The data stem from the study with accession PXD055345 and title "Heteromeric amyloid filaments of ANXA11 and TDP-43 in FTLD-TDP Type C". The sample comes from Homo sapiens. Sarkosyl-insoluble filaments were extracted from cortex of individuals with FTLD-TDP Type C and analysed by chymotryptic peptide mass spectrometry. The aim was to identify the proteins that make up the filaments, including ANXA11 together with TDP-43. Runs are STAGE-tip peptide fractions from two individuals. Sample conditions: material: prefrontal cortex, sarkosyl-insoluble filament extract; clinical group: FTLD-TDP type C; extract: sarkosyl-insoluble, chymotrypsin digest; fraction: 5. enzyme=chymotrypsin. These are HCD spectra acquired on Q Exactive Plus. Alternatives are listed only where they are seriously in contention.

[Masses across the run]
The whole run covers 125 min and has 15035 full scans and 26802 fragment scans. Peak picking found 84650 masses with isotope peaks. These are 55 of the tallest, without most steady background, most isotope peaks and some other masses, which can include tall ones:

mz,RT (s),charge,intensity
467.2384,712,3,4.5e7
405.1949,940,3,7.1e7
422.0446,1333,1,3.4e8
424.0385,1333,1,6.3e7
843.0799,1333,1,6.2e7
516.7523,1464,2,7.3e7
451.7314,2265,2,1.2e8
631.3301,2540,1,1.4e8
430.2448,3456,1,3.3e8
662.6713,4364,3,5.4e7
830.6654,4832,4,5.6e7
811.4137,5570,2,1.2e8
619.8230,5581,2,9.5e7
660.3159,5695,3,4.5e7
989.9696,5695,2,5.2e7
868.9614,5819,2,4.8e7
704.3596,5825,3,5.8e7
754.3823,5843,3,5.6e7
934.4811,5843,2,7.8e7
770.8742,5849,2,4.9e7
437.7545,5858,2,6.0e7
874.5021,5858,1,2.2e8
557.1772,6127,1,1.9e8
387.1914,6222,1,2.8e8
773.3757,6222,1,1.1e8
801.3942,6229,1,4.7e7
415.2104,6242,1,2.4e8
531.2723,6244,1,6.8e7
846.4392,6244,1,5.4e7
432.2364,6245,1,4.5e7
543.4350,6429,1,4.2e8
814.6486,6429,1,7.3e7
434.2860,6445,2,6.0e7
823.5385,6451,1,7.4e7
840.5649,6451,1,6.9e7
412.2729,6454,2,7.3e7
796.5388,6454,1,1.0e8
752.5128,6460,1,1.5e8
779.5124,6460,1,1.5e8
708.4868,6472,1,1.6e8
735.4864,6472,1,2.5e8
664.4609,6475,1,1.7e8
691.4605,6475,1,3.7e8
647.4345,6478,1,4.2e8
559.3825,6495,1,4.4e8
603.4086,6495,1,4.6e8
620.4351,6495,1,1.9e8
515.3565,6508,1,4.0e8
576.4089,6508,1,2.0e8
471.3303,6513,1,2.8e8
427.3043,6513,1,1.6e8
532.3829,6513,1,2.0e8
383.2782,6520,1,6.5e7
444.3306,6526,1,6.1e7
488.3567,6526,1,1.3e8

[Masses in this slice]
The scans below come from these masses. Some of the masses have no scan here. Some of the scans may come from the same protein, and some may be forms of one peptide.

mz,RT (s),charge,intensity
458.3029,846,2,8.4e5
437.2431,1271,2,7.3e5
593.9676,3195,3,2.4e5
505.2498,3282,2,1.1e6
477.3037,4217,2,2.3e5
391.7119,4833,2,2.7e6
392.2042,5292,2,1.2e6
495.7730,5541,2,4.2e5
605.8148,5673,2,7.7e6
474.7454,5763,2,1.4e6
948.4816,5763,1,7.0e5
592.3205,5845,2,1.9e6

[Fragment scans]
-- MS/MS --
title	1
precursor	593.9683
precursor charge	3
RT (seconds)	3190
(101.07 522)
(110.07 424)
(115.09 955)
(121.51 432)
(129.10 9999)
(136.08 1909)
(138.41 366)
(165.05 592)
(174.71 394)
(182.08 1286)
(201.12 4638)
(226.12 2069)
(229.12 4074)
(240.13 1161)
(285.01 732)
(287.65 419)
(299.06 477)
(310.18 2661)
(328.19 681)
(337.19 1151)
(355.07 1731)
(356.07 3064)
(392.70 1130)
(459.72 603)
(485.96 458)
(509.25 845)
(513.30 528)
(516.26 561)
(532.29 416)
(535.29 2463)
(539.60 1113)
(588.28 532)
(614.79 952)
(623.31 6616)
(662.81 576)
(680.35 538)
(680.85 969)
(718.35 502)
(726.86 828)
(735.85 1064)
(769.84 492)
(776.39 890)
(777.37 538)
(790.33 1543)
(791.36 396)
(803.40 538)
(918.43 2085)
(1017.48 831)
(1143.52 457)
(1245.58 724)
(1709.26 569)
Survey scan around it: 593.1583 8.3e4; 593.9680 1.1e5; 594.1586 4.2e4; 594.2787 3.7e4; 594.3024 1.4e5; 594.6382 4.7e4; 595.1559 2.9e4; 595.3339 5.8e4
Identified fragments:
182.08	y1 +Y
310.18	y2 +K
535.29	y4 +PQ
662.81	y10^2
726.86	y11^2 +K
776.39	y12^2 +V
229.12	b2 +DL
328.19	b3 +V
516.26	b8^2
623.31	b10^2 +VD
735.85	b12^2 +PQ
718.35	y11-NH3^2
614.79	b10-NH3^2
201.12	a2
226.12	PQ internal
101.07	imm(Q)
136.08	imm(Y)
Rank 1: DLVKC(+57.02)RMQVDPQKY - 99%

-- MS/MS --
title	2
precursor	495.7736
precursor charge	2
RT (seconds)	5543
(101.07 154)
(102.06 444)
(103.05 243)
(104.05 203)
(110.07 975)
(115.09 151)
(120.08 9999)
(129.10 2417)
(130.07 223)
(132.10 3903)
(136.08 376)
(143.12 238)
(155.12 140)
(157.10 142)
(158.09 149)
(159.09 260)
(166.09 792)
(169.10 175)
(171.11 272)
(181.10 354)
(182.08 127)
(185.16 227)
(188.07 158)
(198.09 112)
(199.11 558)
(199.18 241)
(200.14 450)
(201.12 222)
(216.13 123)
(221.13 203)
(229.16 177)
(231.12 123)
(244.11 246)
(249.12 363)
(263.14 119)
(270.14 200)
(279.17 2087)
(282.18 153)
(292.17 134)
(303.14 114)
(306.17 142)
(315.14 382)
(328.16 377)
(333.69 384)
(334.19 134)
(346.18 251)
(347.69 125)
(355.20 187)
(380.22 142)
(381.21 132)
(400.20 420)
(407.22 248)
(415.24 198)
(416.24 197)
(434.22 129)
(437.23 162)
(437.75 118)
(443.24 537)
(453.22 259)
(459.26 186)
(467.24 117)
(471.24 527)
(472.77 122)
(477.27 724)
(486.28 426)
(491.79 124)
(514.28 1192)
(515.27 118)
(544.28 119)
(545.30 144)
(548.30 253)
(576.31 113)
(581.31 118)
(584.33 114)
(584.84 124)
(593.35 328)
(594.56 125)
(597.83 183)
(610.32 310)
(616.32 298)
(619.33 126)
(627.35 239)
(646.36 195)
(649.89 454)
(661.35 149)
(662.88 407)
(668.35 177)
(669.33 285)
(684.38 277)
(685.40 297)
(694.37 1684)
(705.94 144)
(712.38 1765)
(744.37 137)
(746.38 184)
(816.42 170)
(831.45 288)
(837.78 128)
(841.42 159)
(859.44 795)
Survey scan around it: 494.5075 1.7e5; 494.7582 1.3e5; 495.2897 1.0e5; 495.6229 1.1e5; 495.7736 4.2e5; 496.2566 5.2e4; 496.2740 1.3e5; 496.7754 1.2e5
Identified fragments:
132.10	y1 +L
279.17	y2 +F
380.22	y3 +T
477.27	y4 +P
548.30	y5 +A
200.14	b2 +AK
443.24	b4 +GW
514.28	b5 +A
306.17	b6^2 +P
712.38	b7 +T
859.44	b8 +F
459.26	y4-H2O
694.37	b7-H2O
347.69	b7-H2O^2
841.42	b8-H2O
415.24	a4
684.38	a7
831.45	a8
169.10	AP internal
171.11	PT-CO internal
181.10	PT-H2O internal
199.11	PT internal
221.13	TF-CO internal
244.11	GW internal
249.12	TF internal
270.14	APT internal
315.14	GWA internal
328.16	PTF-H2O internal
346.18	PTF internal
120.08	imm(F)
159.09	imm(W)
Rank 1: AKGWAPTFL - 99%

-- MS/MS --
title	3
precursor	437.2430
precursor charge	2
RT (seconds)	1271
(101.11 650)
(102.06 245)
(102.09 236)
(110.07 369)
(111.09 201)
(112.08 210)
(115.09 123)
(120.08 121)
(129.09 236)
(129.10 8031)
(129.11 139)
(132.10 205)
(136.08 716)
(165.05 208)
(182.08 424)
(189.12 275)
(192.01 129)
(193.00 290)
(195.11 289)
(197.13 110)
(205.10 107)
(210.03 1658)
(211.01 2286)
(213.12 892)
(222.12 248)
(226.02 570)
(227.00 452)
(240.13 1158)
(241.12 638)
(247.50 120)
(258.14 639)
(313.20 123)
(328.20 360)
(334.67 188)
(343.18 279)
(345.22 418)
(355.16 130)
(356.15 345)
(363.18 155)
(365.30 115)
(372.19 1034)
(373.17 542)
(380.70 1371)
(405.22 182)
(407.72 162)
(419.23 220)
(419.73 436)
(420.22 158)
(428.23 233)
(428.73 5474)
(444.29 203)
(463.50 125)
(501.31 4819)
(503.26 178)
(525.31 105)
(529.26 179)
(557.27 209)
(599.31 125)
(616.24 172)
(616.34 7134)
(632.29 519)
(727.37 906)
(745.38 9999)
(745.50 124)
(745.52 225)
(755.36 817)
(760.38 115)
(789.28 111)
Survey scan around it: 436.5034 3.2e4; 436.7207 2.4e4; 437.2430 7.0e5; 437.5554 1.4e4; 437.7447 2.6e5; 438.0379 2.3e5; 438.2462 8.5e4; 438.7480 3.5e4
Identified fragments:
132.10	y1 +L
189.12	y2 +G
345.22	y3 +R
444.29	y4 +V
501.31	y5 +G
616.34	y6 +D
745.38	y7 +E
258.14	b2 +KE
373.17	b3 +D
529.26	b5 +GV
343.18	b6^2 +R
328.20	y3-NH3
599.31	y6-NH3
727.37	y7-H2O
240.13	b2-H2O
241.12	b2-NH3
355.16	b3-H2O
356.15	b3-NH3
334.67	b6-NH3^2
363.18	b7-NH3^2
101.11	a1
428.23	prec-H2O^2
428.73	prec-NH3^2
313.20	GVR internal
102.06	imm(E)
129.11	imm(R)
Rank 1: KEDGVRGL - 99%

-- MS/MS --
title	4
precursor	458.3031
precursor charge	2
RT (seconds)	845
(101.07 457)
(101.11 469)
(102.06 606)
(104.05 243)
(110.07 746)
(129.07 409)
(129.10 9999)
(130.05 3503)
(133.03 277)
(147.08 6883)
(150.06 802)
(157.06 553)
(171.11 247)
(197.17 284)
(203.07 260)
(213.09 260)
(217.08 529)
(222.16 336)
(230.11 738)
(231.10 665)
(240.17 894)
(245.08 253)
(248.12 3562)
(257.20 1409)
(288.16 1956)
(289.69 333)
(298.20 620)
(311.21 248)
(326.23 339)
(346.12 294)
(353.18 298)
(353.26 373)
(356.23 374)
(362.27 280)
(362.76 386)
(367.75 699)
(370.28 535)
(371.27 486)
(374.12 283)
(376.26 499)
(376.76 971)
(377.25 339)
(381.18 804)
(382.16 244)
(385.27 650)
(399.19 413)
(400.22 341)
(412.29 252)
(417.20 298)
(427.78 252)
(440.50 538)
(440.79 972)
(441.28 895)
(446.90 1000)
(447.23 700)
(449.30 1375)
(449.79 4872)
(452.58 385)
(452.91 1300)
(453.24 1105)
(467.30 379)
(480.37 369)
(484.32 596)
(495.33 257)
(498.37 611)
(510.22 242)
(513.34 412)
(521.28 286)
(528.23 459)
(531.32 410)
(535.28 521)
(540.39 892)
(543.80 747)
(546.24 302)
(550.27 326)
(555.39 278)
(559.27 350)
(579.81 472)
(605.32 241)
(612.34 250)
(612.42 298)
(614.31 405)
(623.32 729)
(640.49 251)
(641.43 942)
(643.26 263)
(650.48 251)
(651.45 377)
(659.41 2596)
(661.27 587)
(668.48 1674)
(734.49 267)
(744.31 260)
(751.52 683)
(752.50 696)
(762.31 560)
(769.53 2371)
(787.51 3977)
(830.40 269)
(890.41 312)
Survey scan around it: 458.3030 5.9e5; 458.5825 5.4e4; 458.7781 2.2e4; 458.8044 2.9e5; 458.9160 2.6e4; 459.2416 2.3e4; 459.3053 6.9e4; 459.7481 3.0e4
Identified fragments:
147.08	y1 +Q
248.12	y2 +T
531.32	y5 +LGL
659.41	y6 +K
787.51	y7 +K
257.20	b2 +KK
498.37	b4 +KL
555.39	b5 +G
668.48	b6 +L
769.53	b7 +T
385.27	b7^2
129.07	y1-H2O
130.05	y1-NH3
230.11	y2-H2O
231.10	y2-NH3
400.22	y4-H2O
240.17	b2-NH3
480.37	b4-H2O
650.48	b6-H2O
651.45	b6-NH3
326.23	b6-NH3^2
751.52	b7-H2O
752.50	b7-NH3
376.26	b7-H2O^2
376.76	b7-NH3^2
101.11	a1
640.49	a6
449.30	prec-H2O^2
449.79	prec-NH3^2
171.11	LG internal
370.28	KKL internal
412.29	KLGL internal
101.07	imm(Q)
Rank 1: KKKLGLTQ - 99%

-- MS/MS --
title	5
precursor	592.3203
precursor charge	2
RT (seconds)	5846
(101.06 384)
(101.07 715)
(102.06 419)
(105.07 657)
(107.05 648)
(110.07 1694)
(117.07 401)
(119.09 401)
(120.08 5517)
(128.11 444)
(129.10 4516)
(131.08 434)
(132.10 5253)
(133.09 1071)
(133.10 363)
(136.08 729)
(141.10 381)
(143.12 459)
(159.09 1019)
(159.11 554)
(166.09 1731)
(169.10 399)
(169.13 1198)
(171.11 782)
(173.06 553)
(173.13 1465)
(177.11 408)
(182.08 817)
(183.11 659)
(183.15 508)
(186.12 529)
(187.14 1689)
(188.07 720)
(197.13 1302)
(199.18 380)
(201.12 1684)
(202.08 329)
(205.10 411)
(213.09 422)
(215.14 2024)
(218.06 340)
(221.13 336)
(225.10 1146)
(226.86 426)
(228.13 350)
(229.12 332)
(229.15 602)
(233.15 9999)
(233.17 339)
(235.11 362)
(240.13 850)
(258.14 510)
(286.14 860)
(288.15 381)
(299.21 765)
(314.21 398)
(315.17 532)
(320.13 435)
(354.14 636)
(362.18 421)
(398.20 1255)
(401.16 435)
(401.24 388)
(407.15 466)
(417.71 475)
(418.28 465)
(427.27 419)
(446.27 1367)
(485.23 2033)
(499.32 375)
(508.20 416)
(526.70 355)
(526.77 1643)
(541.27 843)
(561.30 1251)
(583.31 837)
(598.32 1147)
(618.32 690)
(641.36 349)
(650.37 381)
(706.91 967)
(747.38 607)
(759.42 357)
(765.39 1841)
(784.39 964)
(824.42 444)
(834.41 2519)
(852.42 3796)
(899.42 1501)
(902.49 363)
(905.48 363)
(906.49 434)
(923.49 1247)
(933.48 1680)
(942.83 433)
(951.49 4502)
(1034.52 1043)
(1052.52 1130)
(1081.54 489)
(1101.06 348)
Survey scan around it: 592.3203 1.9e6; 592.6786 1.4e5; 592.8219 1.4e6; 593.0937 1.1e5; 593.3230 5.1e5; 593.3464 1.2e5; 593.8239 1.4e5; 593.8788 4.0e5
Identified fragments:
132.10	y1 +L
233.15	y2 +T
186.12	b2 +KG
299.21	b3 +I
446.27	b4 +F
561.30	b5 +N(+0.98)
618.32	b6 +G
765.39	b7 +F
852.42	b8 +S
951.49	b9 +V
1052.52	b10 +T
526.77	b10^2
215.14	y2-H2O
314.21	y3-H2O
401.24	y4-H2O
169.10	b2-NH3
747.38	b7-H2O
834.41	b8-H2O
417.71	b8-H2O^2
933.48	b9-H2O
1034.52	b10-H2O
418.28	a4
824.42	a8
923.49	a9
583.31	prec-H2O^2
143.12	GI-CO internal
171.11	GI internal
173.06	N(+0.98)G internal
173.13	VT-CO internal
183.11	VT-H2O internal
201.12	VT internal
205.10	GF internal
235.11	FS internal
288.15	SVT internal
407.15	N(+0.98)GFS internal
120.08	imm(F)
Rank 1: KGIFN(+0.98)GFSVTL - 99%

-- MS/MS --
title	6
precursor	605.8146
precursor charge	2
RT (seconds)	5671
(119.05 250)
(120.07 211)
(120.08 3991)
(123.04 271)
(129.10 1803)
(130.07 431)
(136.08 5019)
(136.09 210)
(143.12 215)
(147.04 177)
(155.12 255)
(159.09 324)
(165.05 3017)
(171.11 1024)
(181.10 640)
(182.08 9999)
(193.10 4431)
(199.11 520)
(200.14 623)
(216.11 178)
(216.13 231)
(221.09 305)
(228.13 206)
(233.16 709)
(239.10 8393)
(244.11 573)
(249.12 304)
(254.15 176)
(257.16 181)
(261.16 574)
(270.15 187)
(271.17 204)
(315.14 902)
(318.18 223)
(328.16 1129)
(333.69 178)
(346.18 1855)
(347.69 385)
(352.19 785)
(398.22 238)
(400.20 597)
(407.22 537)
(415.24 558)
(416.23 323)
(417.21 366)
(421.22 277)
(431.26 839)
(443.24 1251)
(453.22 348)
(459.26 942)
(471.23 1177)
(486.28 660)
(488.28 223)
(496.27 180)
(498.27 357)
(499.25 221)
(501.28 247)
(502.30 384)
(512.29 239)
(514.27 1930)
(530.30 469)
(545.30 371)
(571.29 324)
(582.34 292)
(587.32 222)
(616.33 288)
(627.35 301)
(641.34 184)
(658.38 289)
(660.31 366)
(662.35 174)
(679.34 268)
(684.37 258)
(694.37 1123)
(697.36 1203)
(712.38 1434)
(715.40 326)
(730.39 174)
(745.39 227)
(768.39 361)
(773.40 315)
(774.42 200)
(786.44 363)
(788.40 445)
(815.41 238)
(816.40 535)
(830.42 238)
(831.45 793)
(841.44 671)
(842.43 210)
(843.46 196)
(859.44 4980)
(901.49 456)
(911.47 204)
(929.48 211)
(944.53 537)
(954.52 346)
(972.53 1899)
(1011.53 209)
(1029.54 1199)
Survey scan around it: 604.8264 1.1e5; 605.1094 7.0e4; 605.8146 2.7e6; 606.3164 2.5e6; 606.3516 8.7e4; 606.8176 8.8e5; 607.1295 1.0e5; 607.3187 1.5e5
Against scan 2, this peptide measures about 220.08 Da heavier. The peaks in common include scan 2's b2, b4, b5, b7 and b8. Shifted by that mass: that scan's y1 to 352.19 (y3 here), y2 to 499.25 (y4 here), y4 to 697.36 (y6 here), y5 to 768.39 (y7 here).
Identified fragments:
182.08	y1 +Y
239.10	y2 +G
352.19	y3 +L
499.25	y4 +F
697.36	y6 +PT
768.39	y7 +A
200.14	b2 +AK
257.16	b3 +G
443.24	b4 +W
514.27	b5 +A
712.38	b7 +PT
859.44	b8 +F
972.53	b9 +L
1029.54	b10 +G
221.09	y2-H2O
679.34	y6-H2O
496.27	b5-H2O
694.37	b7-H2O
347.69	b7-H2O^2
841.44	b8-H2O
421.22	b8-H2O^2
954.52	b9-H2O
1011.53	b10-H2O
415.24	a4
486.28	a5
831.45	a8
944.53	a9
143.12	LG-CO internal
171.11	LG internal
181.10	PT-H2O internal
199.11	PT internal
216.11	GW-CO internal
233.16	FL-CO internal
244.11	GW internal
249.12	TF internal
261.16	FL internal
270.15	APT internal
315.14	GWA internal
318.18	FLG internal
328.16	PTF-H2O internal
346.18	PTF internal
417.21	APTF internal
459.26	PTFL internal
120.08	imm(F)
136.08	imm(Y)
159.09	imm(W)
Rank 1: AKGWAPTFLGY - 99%

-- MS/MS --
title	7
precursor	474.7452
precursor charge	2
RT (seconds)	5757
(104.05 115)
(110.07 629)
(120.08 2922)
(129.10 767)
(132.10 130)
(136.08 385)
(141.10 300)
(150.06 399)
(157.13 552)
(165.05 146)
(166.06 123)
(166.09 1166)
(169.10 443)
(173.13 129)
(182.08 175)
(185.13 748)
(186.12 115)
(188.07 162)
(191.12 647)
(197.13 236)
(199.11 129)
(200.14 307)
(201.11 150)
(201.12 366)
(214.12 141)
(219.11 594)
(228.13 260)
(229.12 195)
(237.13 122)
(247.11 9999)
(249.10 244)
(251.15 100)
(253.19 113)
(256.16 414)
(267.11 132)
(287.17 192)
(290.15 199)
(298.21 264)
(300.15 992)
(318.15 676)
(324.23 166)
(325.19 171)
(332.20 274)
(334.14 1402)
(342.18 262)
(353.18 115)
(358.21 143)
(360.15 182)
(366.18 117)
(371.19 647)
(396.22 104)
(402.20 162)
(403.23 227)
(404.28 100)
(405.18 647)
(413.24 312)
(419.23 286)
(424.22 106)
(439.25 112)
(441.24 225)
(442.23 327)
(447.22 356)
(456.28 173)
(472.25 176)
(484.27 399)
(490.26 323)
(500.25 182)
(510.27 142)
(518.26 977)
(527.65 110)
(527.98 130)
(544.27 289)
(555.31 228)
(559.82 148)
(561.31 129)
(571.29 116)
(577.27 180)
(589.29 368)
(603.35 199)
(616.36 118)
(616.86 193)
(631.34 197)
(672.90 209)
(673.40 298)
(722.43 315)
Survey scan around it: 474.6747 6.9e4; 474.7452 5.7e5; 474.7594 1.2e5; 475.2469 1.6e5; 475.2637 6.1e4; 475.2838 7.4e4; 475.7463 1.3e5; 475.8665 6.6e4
Identified fragments:
150.06	y1 +M
247.11	y2 +P
318.15	y3 +A
219.11	b2 +FA
334.14	b3 +D
447.22	b4 +I
518.26	b5 +A
631.34	b6 +L
500.25	b5-H2O
191.12	a2
419.23	a4
490.26	a5
603.35	a6
141.10	AP-CO internal
157.13	IA-CO internal
169.10	AP internal
185.13	IA internal
201.12	DI-CO internal
229.12	DI internal
256.16	ALA internal
298.21	IAL internal
300.15	ADI internal
371.19	ADIA internal
413.24	DIAL internal
104.05	imm(M)
120.08	imm(F)
Rank 1: FADIALAPM - 99%

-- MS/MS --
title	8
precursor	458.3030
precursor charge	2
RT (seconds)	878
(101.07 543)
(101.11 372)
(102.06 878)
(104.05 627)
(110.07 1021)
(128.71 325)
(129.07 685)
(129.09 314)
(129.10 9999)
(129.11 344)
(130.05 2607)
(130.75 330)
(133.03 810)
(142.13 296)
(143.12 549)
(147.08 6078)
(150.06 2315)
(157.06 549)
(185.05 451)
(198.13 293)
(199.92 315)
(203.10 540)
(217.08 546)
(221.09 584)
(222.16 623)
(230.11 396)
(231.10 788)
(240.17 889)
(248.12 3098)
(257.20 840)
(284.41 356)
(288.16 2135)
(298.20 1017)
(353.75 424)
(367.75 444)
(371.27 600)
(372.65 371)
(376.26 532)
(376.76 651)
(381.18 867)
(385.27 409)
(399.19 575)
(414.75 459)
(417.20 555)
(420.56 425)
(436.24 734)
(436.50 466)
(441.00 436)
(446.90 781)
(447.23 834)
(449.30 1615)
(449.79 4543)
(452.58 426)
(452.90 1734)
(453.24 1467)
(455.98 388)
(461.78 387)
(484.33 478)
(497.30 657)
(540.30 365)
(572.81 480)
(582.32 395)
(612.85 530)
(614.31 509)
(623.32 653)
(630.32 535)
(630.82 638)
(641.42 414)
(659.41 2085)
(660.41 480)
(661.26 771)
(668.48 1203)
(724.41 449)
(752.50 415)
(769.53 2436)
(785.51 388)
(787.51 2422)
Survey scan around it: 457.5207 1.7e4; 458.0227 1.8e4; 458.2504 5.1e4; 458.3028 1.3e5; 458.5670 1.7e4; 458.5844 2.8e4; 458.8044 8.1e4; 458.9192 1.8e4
The same precursor as scan 4. Shared peaks include scan 4's b2, b6, b7, b7^2, y1, y2, y6 and y7.
Identified fragments:
147.08	y1 +Q
248.12	y2 +T
659.41	y6
787.51	y7 +K
257.20	b2 +KK
668.48	b6
769.53	b7 +T
385.27	b7^2
129.07	y1-H2O
130.05	y1-NH3
230.11	y2-H2O
231.10	y2-NH3
240.17	b2-NH3
752.50	b7-NH3
376.26	b7-H2O^2
376.76	b7-NH3^2
101.11	a1
449.30	prec-H2O^2
449.79	prec-NH3^2
101.07	imm(Q)
Rank 1: KKKLGLTQ - 99%

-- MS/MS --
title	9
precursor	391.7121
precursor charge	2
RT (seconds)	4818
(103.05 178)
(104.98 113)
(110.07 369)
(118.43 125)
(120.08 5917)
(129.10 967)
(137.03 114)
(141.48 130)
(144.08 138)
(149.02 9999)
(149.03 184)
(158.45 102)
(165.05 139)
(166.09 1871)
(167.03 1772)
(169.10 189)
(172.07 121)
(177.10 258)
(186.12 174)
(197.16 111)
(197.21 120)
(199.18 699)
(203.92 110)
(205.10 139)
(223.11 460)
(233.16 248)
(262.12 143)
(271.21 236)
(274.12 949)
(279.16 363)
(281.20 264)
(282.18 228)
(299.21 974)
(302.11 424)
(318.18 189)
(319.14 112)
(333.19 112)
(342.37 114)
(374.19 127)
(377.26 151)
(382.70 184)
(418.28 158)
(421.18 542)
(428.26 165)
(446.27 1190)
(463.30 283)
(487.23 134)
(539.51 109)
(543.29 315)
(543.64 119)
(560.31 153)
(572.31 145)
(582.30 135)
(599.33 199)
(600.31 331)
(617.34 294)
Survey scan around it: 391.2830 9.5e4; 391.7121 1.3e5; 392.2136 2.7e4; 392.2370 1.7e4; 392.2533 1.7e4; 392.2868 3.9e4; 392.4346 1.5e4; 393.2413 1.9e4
Relative to scan 5, this peptide measures about 401.22 Da lighter. Recurring here: that scan's b2, b3 and b4.
Identified fragments:
166.09	y1 +F
223.11	y2 +G
186.12	b2 +KG
299.21	b3 +I
446.27	b4 +F
560.31	b5 +N
617.34	b6 +G
205.10	y2-H2O
319.14	y3-H2O
169.10	b2-NH3
281.20	b3-H2O
282.18	b3-NH3
428.26	b4-H2O
543.29	b5-NH3
599.33	b6-H2O
600.31	b6-NH3
271.21	a3
418.28	a4
382.70	prec-H2O^2
318.18	GIF internal
120.08	imm(F)
Rank 1: KGIFNGF - 99%

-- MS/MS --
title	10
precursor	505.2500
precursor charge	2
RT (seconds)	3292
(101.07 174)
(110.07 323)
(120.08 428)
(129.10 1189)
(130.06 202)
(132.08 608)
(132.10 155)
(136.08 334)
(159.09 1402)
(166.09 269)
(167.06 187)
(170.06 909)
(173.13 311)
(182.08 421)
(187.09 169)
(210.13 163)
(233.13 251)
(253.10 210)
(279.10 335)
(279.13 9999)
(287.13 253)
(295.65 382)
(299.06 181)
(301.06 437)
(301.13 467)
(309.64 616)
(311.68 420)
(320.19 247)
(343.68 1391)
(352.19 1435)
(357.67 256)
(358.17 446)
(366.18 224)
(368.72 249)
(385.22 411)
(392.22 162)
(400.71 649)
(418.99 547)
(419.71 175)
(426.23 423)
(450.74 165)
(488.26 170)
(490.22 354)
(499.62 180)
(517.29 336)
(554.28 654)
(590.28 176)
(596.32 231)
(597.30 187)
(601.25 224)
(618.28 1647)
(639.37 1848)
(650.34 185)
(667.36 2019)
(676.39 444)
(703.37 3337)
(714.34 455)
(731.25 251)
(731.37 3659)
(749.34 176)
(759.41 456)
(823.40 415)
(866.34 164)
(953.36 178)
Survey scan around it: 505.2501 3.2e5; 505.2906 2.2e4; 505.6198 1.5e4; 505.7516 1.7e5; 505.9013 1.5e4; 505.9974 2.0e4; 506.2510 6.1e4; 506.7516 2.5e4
Identified fragments:
182.08	y1 +Y
279.13	y2 +P
392.22	y3 +I
823.40	y6 +M(+15.99)RQ
490.22	b3 +WM(+15.99)R
618.28	b4 +Q
309.64	b4^2
731.37	b5 +I
366.18	b5^2
759.41	y6-CH4SO
426.23	b3-CH4SO
554.28	b4-CH4SO
601.25	b4-NH3
301.13	b4-NH3^2
667.36	b5-CH4SO
714.34	b5-NH3
357.67	b5-NH3^2
590.28	a4
703.37	a5
101.07	imm(Q)
136.08	imm(Y)
159.09	imm(W)
Rank 1: WM(+15.99)RQIPY - 99%

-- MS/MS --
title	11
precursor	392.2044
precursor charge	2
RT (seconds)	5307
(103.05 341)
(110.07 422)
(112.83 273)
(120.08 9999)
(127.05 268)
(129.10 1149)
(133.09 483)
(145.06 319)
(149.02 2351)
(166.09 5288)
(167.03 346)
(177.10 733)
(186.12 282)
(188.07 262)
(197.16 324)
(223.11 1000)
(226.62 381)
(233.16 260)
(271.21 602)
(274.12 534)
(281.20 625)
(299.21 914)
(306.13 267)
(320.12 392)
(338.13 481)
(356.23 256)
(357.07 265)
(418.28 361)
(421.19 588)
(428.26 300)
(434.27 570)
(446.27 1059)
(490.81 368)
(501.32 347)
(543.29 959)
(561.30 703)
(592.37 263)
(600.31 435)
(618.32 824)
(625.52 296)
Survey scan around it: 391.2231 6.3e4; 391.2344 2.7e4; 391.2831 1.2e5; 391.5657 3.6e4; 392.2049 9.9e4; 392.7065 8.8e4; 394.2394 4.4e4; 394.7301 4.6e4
Against scan 9, the neutral mass is about 0.98 Da heavier. Shared peaks include scan 9's b2, b3, b4, y1 and y2. Moved by the same mass: scan 9's b5 to 561.30, b6 to 618.32.
Identified fragments:
166.09	y1 +F
223.11	y2 +G
338.13	y3 +N(+0.98)
186.12	b2 +KG
299.21	b3 +I
446.27	b4 +F
561.30	b5 +N(+0.98)
618.32	b6 +G
320.12	y3-H2O
281.20	b3-H2O
543.29	b5-H2O
600.31	b6-H2O
271.21	a3
418.28	a4
120.08	imm(F)
Rank 1: KGIFN(+0.98)GF - 99%

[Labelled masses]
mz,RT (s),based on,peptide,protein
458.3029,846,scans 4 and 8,KKKLGLTQ,SLC25A3
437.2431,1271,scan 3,KEDGVRGL,SLC25A3
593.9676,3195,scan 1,DLVKC(+57.02)RMQVDPQKY,SLC25A3
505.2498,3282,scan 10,WM(+15.99)RQIPY,SLC25A3
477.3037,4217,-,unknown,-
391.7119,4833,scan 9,KGIFNGF,SLC25A3
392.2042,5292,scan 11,KGIFN(+0.98)GF,SLC25A3
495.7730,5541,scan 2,AKGWAPTFL,SLC25A3
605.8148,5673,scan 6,AKGWAPTFLGY,SLC25A3
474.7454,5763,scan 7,FADIALAPM,SLC25A3
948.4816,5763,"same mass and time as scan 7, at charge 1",FADIALAPM,SLC25A3
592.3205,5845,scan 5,KGIFN(+0.98)GFSVTL,SLC25A3

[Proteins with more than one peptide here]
- Scans 1, 2, 3, 4, 5, 6, 7, 8, 9, 10 and 11: 9 peptides of Solute carrier family 25 member 3 (SLC25A3, Q00325). These scans cover residues 87-130, 175-183, 224-230 and 355-362 of its 362 residues.